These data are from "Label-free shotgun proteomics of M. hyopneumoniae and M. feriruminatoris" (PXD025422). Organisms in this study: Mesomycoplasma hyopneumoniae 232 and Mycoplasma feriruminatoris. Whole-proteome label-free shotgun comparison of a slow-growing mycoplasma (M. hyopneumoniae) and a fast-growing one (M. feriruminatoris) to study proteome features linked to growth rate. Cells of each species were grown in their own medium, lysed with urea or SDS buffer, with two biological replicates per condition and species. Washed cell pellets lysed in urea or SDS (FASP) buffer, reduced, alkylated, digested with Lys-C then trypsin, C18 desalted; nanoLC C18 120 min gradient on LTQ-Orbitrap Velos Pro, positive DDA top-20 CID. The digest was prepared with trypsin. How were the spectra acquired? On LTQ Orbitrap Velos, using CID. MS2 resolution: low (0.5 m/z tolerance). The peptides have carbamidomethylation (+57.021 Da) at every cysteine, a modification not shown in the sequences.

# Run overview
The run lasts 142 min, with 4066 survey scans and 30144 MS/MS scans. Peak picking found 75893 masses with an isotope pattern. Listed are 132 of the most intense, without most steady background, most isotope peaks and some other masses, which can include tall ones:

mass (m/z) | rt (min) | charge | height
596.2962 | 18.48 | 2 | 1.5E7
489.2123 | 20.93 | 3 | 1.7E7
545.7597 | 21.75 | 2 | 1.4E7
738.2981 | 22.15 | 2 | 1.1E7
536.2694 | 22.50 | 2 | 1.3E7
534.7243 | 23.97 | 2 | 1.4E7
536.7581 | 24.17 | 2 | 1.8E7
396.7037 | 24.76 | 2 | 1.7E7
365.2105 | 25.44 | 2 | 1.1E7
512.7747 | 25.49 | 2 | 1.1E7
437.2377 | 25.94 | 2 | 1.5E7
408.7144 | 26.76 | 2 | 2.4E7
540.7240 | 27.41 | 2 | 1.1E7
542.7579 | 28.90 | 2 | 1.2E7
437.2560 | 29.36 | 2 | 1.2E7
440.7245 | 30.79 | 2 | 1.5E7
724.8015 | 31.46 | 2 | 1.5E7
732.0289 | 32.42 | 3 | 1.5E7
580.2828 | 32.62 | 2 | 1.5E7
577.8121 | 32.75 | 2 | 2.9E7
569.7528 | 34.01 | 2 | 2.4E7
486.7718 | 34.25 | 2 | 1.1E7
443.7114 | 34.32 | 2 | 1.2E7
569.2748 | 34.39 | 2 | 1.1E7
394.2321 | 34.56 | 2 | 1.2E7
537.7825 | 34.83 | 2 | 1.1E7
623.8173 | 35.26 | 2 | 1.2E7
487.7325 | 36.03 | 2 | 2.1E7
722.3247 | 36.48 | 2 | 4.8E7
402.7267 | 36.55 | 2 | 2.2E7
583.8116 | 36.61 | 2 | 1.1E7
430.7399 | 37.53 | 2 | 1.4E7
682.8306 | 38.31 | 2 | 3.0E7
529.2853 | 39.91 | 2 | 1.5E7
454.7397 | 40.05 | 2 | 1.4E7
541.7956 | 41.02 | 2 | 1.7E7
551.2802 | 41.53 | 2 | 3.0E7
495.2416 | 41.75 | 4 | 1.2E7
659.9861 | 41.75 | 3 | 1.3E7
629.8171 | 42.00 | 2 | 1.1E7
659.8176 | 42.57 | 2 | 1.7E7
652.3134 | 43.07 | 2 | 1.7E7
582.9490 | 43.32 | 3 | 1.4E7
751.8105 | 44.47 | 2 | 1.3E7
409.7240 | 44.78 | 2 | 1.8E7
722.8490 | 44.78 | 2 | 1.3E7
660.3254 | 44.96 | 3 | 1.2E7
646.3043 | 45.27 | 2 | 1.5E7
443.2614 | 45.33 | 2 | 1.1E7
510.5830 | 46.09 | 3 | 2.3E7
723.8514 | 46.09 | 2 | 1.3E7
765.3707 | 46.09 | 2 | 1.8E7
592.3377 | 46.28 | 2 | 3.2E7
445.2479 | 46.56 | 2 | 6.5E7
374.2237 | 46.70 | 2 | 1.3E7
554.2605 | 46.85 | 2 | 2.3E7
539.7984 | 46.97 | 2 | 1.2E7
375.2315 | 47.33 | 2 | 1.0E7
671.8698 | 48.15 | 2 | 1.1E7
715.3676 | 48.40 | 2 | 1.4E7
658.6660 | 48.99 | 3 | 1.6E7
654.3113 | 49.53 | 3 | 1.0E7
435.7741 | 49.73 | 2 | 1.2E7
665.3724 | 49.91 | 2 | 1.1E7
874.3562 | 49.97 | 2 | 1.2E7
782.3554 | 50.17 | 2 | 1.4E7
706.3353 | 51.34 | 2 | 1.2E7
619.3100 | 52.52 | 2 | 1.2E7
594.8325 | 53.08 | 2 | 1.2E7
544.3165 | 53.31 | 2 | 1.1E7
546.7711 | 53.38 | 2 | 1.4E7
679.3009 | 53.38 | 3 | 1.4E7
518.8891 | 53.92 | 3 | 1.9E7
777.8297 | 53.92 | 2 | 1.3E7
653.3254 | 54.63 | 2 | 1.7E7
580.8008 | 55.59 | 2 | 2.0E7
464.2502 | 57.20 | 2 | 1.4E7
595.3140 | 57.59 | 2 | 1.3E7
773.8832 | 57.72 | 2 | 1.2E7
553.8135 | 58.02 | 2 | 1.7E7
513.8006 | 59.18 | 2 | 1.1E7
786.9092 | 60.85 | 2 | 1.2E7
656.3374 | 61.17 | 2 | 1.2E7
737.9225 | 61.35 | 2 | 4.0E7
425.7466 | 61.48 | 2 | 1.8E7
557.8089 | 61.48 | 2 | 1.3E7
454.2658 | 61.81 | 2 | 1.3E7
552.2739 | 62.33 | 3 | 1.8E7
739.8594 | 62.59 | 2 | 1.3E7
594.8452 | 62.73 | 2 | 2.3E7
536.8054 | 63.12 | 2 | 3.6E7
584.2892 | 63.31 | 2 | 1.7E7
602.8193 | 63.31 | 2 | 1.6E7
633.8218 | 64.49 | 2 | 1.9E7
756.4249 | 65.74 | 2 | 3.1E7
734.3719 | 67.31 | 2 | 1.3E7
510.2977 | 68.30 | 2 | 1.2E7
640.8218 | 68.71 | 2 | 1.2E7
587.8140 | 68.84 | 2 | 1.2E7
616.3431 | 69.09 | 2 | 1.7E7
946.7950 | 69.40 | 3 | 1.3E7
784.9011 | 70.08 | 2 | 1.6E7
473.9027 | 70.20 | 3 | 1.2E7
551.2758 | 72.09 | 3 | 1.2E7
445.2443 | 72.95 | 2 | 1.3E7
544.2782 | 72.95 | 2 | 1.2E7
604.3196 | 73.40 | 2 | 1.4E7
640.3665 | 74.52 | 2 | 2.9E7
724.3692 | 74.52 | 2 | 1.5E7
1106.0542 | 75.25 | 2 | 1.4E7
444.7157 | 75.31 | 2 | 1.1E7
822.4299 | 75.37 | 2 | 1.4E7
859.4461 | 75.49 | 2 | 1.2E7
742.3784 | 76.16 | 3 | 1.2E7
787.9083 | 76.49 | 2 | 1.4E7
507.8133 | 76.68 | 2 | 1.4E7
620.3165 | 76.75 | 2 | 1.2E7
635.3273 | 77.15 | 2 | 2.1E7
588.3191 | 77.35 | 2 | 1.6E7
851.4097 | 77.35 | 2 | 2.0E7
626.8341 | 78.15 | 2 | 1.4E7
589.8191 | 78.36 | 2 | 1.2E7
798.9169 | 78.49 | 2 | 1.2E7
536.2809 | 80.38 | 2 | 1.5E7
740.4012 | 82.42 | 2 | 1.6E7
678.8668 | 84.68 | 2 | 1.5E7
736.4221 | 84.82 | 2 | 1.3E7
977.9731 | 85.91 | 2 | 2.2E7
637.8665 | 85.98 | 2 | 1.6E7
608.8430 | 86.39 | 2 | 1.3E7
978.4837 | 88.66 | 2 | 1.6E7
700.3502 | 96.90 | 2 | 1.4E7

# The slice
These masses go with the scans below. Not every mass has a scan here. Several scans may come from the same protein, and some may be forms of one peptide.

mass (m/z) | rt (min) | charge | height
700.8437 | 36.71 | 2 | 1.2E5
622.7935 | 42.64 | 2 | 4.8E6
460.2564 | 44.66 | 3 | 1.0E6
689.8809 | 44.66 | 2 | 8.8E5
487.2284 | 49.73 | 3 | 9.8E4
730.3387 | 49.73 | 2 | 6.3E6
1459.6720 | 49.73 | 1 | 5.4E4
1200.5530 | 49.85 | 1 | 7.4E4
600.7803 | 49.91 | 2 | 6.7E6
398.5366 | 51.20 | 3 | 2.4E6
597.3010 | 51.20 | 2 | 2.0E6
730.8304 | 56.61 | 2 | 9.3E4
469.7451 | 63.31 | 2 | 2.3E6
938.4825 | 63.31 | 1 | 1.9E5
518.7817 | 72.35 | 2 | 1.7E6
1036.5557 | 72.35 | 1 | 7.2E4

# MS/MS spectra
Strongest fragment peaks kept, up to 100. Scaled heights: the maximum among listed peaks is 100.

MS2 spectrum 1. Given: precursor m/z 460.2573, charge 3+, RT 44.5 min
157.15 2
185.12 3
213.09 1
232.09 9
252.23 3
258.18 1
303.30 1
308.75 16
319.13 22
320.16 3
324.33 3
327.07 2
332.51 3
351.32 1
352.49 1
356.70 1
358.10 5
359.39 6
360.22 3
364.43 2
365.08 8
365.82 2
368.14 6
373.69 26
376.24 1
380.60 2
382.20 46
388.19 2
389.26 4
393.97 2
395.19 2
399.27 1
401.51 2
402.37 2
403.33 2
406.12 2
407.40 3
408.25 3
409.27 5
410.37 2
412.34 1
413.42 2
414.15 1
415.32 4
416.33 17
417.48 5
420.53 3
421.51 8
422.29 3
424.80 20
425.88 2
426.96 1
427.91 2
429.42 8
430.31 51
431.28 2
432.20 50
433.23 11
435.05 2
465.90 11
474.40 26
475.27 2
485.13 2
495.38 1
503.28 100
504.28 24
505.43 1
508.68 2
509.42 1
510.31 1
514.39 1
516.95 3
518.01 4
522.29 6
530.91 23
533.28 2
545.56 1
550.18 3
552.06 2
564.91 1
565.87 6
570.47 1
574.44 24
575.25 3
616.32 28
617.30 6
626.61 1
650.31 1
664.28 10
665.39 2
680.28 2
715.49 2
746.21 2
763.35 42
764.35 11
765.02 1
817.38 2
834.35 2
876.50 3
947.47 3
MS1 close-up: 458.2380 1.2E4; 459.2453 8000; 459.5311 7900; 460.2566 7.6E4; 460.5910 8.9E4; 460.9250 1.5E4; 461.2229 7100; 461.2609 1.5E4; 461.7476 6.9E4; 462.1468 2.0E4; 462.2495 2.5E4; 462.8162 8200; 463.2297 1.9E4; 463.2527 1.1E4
Putative peptide: LHNNANVIALSGR - 99%
Assignments:
232.09: y2
308.75: y6++
319.13: y3
358.10: y7++
365.08: b3
382.20: b7++
432.20: y4
433.23: y4 13C
474.40: b9++
503.28: y5
504.28: y5 13C
530.91: b10++
533.28: b5-NH3
550.18: b5
574.44: b11++
616.32: y6
617.30: y6 13C
664.28: b6
665.39: b6 13C
715.49: y7
763.35: b7
764.35: b7 13C
876.50: b8
947.47: b9

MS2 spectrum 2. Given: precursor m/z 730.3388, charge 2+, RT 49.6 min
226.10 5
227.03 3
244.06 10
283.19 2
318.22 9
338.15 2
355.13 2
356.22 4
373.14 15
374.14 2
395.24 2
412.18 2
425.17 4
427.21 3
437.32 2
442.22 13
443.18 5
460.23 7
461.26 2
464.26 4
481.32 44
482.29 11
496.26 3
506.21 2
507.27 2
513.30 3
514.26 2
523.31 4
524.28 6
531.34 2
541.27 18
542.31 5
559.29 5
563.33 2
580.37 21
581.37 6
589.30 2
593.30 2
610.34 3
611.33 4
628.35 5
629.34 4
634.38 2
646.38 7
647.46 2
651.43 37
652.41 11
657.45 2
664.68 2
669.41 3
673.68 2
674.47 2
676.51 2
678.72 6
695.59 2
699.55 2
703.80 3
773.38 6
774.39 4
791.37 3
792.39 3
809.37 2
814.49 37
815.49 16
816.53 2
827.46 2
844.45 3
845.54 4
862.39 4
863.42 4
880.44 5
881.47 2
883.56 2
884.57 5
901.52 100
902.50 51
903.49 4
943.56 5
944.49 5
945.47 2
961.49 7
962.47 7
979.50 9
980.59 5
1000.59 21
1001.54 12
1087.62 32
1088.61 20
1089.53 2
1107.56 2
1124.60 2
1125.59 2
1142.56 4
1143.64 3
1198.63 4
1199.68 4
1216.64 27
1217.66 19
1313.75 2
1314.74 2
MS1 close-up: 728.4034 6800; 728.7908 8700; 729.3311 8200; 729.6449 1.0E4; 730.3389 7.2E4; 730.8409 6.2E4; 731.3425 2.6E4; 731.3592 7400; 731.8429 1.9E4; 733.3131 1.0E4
Putative peptide: NEESVSYAVYGNK - 99%
Assignments:
226.10: b2-H2O
244.06: b2
318.22: y3
355.13: b3-H2O
356.22: b3-NH3
373.14: b3
374.14: b3 13C
442.22: b4-H2O
460.23: b4
461.26: b4 13C
464.26: y4-NH3
481.32: y4
482.29: y4 13C
531.34: a5
541.27: b5-H2O
559.29: b5
580.37: y5
581.37: y5 13C
628.35: b6-H2O
634.38: y6-NH3
646.38: b6
647.46: b6 13C
651.43: y6
652.41: y6 13C
791.37: b7-H2O
809.37: b7
814.49: y7
815.49: y7 13C
862.39: b8-H2O
863.42: b8-NH3
880.44: b8
881.47: b8 13C
883.56: y8-H2O
884.57: y8-NH3
901.52: y8
902.50: y8 13C
961.49: b9-H2O
979.50: b9
980.59: b9 13C
1000.59: y9
1001.54: y9 13C
1087.62: y10
1088.61: y10 13C
1124.60: b10-H2O
1125.59: b10-NH3
1142.56: b10
1143.64: b10 13C
1198.63: y11-H2O
1216.64: y11
1217.66: y11 13C
1313.75: b12
1314.74: b12 13C

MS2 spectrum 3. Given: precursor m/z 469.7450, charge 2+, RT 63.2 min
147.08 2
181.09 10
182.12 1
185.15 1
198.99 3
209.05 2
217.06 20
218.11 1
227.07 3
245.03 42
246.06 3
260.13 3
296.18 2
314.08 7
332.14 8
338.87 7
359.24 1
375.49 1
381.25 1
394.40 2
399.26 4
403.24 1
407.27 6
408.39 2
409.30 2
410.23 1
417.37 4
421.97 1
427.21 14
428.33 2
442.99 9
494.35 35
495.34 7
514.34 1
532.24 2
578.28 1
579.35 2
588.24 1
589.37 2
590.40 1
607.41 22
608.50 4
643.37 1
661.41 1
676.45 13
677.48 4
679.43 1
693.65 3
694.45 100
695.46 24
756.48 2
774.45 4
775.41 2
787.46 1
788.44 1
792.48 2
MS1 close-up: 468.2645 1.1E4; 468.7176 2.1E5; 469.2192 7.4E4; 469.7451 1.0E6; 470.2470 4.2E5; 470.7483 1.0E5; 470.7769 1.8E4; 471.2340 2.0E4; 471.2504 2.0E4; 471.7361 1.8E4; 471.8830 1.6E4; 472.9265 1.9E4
Putative peptide: DESISFIK - 99%
Assignments:
147.08: y1
217.06: a2
227.07: b2-H2O
245.03: b2
260.13: y2
314.08: b3-H2O
332.14: b3
407.27: y3
408.39: y3 13C
427.21: b4-H2O
428.33: b4-H2O 13C
494.35: y4
495.34: y4 13C
532.24: b5
589.37: y5-H2O
607.41: y5
608.50: y5 13C
676.45: y6-H2O
694.45: y6
695.46: y6 13C
774.45: b7-H2O
792.48: b7

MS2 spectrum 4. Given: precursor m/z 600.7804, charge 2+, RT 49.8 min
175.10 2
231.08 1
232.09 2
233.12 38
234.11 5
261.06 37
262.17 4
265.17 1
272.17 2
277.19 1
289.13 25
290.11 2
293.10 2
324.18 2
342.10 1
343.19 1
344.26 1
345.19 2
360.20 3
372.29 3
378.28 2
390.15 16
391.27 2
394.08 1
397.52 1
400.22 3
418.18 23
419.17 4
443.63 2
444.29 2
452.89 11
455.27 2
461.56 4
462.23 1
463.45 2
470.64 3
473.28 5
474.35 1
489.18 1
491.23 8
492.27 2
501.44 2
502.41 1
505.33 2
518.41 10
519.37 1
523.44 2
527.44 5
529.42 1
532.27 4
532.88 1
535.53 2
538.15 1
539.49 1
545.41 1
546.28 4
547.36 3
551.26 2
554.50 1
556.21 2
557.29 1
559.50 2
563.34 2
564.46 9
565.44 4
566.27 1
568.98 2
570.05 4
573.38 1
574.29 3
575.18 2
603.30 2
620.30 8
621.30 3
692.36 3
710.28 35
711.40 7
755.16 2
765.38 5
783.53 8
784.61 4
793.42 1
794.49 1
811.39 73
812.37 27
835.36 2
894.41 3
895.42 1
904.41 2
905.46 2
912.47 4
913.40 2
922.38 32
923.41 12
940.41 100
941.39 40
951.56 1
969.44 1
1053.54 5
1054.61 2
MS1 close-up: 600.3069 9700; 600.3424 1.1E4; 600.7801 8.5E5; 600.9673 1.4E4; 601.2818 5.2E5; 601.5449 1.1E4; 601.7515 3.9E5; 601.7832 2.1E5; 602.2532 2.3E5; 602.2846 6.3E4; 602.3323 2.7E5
Putative peptide: FLETEYEGGR - 99%
Assignments:
233.12: a2
261.06: b2
272.17: y3-NH3
289.13: y3
372.29: b3-H2O
390.15: b3
391.27: b3 13C
400.22: y4-H2O
418.18: y4
419.17: y4 13C
473.28: b4-H2O
474.35: b4-H2O 13C
491.23: b4
492.27: b4 13C
518.41: y9-H2O++
620.30: b5
621.30: b5 13C
692.36: y6-H2O
710.28: y6
711.40: y6 13C
765.38: b6-H2O
811.39: y7
812.37: y7 13C
894.41: b7-H2O
895.42: b7-H2O 13C
912.47: b7
913.40: b7 13C
940.41: y8
941.39: y8 13C
1053.54: y9
1054.61: y9 13C

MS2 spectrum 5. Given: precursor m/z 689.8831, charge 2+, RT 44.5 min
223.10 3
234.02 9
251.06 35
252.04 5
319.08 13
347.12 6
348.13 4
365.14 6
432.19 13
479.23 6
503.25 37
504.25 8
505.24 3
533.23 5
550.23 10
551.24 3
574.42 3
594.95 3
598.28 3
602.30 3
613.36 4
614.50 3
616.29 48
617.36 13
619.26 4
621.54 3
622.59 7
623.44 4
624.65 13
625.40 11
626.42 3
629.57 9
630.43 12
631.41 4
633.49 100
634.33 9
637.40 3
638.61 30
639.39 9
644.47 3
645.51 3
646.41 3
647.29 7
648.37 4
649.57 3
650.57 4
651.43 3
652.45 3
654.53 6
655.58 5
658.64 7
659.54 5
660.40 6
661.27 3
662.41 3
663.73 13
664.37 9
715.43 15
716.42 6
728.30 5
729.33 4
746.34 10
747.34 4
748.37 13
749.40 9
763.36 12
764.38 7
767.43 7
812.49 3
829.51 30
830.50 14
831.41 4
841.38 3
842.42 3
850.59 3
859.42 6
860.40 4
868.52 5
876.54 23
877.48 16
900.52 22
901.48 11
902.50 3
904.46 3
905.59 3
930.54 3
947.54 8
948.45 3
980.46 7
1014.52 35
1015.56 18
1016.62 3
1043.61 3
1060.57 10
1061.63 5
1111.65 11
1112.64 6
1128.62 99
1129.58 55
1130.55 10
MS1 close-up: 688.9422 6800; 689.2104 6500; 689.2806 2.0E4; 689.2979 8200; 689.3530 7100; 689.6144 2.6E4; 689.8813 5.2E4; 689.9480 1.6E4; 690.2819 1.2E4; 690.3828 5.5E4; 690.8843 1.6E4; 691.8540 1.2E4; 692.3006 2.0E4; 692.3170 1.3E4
The same neutral mass as scan 1, in a different charge state and at about the same time. The peaks in common include scan 1's b7, b8, b9, y3, y4, y5, y6 and y7.
Putative peptide: LHNNANVIALSGR - 99%
Assignments:
223.10: a2
251.06: b2
319.08: y3
347.12: b3-H2O
365.14: b3
432.19: y4
479.23: b4
503.25: y5
504.25: y5 13C
533.23: b5-NH3
550.23: b5
551.24: b5 13C
616.29: y6
617.36: y6 13C
633.49: y12++
647.29: b6-NH3
648.37: b6-NH3 13C
664.37: b6
715.43: y7
716.42: y7 13C
746.34: b7-NH3
747.34: b7-NH3 13C
763.36: b7
764.38: b7 13C
829.51: y8
830.50: y8 13C
859.42: b8-NH3
860.40: b8-NH3 13C
876.54: b8
877.48: b8 13C
900.52: y9
901.48: y9 13C
930.54: b9-NH3
947.54: b9
948.45: b9 13C
1014.52: y10
1015.56: y10 13C
1043.61: b10-NH3
1060.57: b10
1061.63: b10 13C
1111.65: y11-NH3
1112.64: y11-NH3 13C
1128.62: y11
1129.58: y11 13C

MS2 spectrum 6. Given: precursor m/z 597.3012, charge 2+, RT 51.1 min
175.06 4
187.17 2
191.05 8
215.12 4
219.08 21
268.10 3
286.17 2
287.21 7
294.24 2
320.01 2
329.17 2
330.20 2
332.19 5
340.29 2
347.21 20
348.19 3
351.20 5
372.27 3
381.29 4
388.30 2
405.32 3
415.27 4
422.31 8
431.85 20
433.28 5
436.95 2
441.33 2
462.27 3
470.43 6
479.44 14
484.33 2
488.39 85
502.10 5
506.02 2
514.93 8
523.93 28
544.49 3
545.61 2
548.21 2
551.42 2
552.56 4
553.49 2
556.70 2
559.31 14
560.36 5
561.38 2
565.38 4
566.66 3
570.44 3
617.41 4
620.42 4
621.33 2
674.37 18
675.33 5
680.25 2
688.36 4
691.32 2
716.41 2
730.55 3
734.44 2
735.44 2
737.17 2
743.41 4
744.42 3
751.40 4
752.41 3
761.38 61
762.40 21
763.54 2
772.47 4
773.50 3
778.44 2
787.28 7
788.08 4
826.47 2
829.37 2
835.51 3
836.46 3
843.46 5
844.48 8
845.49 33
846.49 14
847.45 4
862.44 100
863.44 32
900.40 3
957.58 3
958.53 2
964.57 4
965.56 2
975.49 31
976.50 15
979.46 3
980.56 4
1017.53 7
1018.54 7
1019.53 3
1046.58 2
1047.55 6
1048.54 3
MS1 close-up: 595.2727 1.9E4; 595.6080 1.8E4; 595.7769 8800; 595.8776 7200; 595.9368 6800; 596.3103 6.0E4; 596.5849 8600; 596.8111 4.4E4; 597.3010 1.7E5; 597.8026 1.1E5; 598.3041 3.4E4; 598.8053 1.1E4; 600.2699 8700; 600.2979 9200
Putative peptide: FAITSDHAGFK - 99%
Assignments:
191.05: a2
219.08: b2
294.24: y2
332.19: b3
351.20: y3
415.27: b4-H2O
422.31: y4
431.85: y8++
433.28: b4
479.44: y9-H2O++
488.39: y9++
523.93: y10++
559.31: y5
560.36: y5 13C
617.41: b6-H2O
674.37: y6
675.33: y6 13C
743.41: y7-H2O
761.38: y7
762.40: y7 13C
772.47: b7
843.46: b8
844.48: y8-H2O
862.44: y8
863.44: y8 13C
900.40: b9
957.58: y9-H2O
975.49: y9
976.50: y9 13C
1047.55: b10
1048.54: b10 13C

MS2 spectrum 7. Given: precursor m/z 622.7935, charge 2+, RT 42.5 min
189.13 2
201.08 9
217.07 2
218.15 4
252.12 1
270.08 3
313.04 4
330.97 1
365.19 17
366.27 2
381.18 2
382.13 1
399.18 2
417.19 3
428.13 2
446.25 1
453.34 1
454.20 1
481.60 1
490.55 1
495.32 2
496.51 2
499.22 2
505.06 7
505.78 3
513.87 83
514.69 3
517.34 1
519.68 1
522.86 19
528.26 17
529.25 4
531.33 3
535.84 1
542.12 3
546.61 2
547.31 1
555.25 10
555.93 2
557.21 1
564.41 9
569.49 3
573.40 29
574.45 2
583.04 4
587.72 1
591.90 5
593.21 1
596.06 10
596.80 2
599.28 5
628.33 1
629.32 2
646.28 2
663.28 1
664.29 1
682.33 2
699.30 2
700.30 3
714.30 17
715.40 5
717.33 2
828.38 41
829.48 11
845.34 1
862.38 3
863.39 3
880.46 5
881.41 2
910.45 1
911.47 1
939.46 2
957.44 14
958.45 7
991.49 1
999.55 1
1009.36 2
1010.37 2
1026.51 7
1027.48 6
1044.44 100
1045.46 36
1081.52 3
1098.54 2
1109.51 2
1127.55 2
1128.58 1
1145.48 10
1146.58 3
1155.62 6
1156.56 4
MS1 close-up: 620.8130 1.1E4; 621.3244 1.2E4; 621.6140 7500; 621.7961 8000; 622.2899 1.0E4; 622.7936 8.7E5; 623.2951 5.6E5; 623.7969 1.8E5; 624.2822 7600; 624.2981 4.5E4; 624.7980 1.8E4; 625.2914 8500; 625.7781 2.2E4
Putative peptide: VTSENDAYFAK - 99%
Assignments:
201.08: b2
218.15: y2
270.08: b3-H2O
365.19: y3
366.27: y3 13C
417.19: b4
513.87: y9-H2O++
522.86: y9++
528.26: y4
529.25: y4 13C
531.33: b5
564.41: y10-H2O++
573.40: y10++
599.28: y5
699.30: b7-H2O
700.30: b7-NH3
714.30: y6
715.40: y6 13C
828.38: y7
829.48: y7 13C
862.38: b8-H2O
863.39: b8-NH3
880.46: b8
881.41: b8 13C
957.44: y8
958.45: y8 13C
1009.36: b9-H2O
1010.37: b9-NH3
1026.51: y9-H2O
1044.44: y9
1045.46: y9 13C
1081.52: b10-NH3
1145.48: y10
1146.58: y10 13C

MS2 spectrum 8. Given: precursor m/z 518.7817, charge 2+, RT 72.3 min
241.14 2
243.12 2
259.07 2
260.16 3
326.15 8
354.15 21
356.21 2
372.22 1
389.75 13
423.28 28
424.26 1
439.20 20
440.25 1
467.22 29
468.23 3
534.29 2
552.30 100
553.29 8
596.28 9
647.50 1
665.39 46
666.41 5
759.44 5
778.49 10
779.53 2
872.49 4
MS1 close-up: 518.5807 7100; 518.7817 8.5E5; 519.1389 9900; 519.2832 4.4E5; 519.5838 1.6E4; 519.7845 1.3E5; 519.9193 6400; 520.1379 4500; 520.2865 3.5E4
Putative peptide: EEIIEYLK - 99%
Assignments:
241.14: b2-H2O
259.07: b2
260.16: y2
354.15: b3-H2O
372.22: b3
389.75: y6++
423.28: y3
424.26: y3 13C
467.22: b4-H2O
468.23: b4-H2O 13C
534.29: y4-H2O
552.30: y4
553.29: y4 13C
596.28: b5-H2O
665.39: y5
666.41: y5 13C
759.44: b6-H2O
778.49: y6
779.53: y6 13C
872.49: b7-H2O

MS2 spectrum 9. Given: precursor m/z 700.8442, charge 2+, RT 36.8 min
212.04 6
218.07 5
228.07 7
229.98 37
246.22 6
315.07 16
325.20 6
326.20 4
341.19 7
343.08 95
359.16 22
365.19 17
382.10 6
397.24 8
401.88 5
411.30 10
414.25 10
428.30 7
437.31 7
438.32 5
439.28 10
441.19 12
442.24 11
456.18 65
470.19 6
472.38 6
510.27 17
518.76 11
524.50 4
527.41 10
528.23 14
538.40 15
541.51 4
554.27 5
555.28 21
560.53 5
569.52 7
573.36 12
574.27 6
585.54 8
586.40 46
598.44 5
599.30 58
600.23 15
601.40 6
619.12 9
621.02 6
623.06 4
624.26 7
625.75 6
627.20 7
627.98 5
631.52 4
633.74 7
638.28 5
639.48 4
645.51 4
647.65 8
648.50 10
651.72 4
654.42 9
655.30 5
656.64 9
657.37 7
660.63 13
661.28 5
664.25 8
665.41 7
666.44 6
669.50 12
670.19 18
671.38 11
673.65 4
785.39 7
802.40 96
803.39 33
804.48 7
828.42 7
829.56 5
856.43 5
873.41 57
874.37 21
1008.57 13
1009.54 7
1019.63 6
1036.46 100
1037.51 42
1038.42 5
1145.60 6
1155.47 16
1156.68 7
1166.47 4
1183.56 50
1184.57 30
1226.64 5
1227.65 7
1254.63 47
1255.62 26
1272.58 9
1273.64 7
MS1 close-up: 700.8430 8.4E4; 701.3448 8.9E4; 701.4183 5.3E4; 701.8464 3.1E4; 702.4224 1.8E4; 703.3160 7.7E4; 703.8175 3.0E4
Against scan 7, this peptide measures about 156.10 Da heavier. Recurring here: that scan's y2, y3, y4, y5, y7 and y10. Moved by the same mass: scan 7's b8 to 1036.46 (b9 here).
Putative peptide: RVTSENDAYFAK - 99%
Assignments:
218.07: y2
365.19: y3
510.27: y4-H2O
518.76: b9++
528.23: y4
555.28: b5-H2O
573.36: b5 or y10++
599.30: y5
600.23: y5 13C
785.39: b7-NH3
802.40: b7
803.39: b7 13C
828.42: y7
829.56: y7 13C
856.43: b8-NH3
873.41: b8
874.37: b8 13C
1036.46: b9
1037.51: b9 13C
1145.60: y10
1166.47: b10-NH3
1183.56: b10
1184.57: b10 13C
1227.65: y11-NH3
1254.63: b11
1255.62: b11 13C

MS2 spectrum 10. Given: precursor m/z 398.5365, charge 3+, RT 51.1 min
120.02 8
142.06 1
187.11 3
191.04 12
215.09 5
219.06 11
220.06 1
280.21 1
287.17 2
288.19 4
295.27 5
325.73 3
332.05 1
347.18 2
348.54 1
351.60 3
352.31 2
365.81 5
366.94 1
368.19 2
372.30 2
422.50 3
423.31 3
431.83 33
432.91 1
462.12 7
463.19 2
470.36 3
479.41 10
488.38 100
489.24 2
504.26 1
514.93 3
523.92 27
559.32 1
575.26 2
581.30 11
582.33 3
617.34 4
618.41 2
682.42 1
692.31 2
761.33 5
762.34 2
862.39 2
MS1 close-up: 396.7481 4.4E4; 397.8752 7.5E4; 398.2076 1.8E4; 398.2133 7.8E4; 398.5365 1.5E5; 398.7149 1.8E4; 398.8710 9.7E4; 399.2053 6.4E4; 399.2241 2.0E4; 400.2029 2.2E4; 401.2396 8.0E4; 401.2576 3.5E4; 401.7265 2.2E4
The same neutral mass as scan 6, at another charge and at about the same time. The peaks in common include scan 6's b2, y7, y8, y8++, y9++ and y10++.
Putative peptide: FAITSDHAGFK - 99%
Assignments:
191.04: a2
219.06: b2
372.30: y7-H2O++
431.83: y8++
479.41: y9-H2O++
488.38: y9++
514.93: y10-H2O++
523.92: y10++
617.34: b6-H2O
618.41: b6-H2O 13C
761.33: y7
762.34: y7 13C
862.39: y8

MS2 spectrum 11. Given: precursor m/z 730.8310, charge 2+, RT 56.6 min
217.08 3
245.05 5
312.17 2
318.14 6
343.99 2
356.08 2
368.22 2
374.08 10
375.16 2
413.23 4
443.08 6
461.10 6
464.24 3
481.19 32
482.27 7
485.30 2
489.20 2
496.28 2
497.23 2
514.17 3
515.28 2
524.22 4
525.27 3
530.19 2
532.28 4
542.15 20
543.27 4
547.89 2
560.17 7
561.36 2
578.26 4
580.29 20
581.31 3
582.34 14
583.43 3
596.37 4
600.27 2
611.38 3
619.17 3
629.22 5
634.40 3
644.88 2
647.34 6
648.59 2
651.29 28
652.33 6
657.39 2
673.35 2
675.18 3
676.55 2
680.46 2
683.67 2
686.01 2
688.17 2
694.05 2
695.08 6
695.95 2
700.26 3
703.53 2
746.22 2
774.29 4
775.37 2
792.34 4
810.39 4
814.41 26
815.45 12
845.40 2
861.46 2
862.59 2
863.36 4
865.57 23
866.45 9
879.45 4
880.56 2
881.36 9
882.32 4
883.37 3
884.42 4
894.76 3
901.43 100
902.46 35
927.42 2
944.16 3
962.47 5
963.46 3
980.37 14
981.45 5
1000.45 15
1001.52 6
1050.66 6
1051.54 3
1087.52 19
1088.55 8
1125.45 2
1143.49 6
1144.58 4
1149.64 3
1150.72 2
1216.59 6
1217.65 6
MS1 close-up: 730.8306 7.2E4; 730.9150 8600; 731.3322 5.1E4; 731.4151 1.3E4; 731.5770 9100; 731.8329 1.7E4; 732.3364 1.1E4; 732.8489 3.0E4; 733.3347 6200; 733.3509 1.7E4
Compared with scan 2, this peptide measures about 0.98 Da heavier. The peaks in common include scan 2's y4, y5, y6, y7, y8, y9, y10 and y11.
Putative peptide: N(+0.98)EESVSYAVYGNK - 99%
Assignments:
217.08: a2
245.05: b2
318.14: y3
356.08: b3-H2O
374.08: b3
375.16: b3 13C
443.08: b4-H2O
461.10: b4
464.24: y4-NH3
481.19: y4
482.27: y4 13C
532.28: a5
542.15: b5-H2O
560.17: b5
561.36: b5 13C
580.29: y5
581.31: y5 13C
629.22: b6-H2O
647.34: b6
651.29: y6
652.33: y6 13C
792.34: b7-H2O
810.39: b7
814.41: y7
815.45: y7 13C
863.36: b8-H2O
881.36: b8
882.32: b8 13C
884.42: y8-NH3
901.43: y8
902.46: y8 13C
962.47: b9-H2O
980.37: b9
981.45: b9 13C
1000.45: y9
1001.52: y9 13C
1087.52: y10
1088.55: y10 13C
1125.45: b10-H2O
1143.49: b10
1144.58: b10 13C
1216.59: y11

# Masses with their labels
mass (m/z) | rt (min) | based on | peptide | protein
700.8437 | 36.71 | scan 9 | RVTSENDAYFAK | mhp594
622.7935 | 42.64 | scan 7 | VTSENDAYFAK | mhp594
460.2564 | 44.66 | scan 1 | LHNNANVIALSGR | mhp594
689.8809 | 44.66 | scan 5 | LHNNANVIALSGR | mhp594
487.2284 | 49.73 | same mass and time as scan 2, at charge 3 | NEESVSYAVYGNK | mhp594
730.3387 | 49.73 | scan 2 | NEESVSYAVYGNK | mhp594
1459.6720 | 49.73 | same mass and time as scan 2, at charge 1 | NEESVSYAVYGNK | mhp594
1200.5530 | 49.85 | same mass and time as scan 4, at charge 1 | FLETEYEGGR | mhp594
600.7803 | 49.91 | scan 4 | FLETEYEGGR | mhp594
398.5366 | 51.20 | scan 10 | FAITSDHAGFK | mhp594
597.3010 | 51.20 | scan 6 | FAITSDHAGFK | mhp594
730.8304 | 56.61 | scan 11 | N(+0.98)EESVSYAVYGNK | mhp594
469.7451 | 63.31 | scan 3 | DESISFIK | mhp594
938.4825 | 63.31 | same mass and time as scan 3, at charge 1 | DESISFIK | mhp594
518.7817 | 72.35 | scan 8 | EEIIEYLK | mhp594
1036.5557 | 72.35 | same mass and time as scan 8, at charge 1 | EEIIEYLK | mhp594

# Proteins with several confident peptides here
- Scans 1, 2, 3, 4, 5, 6, 7, 8, 9, 10 and 11: 8 peptides of Ribose-5-phosphate isomerase (mhp594, Q5ZZW3, Mesomycoplasma hyopneumoniae). These scans cover residues 5-15, 18-25, 38-50, 87-111, 116-123 and 125-134 of its 144 residues.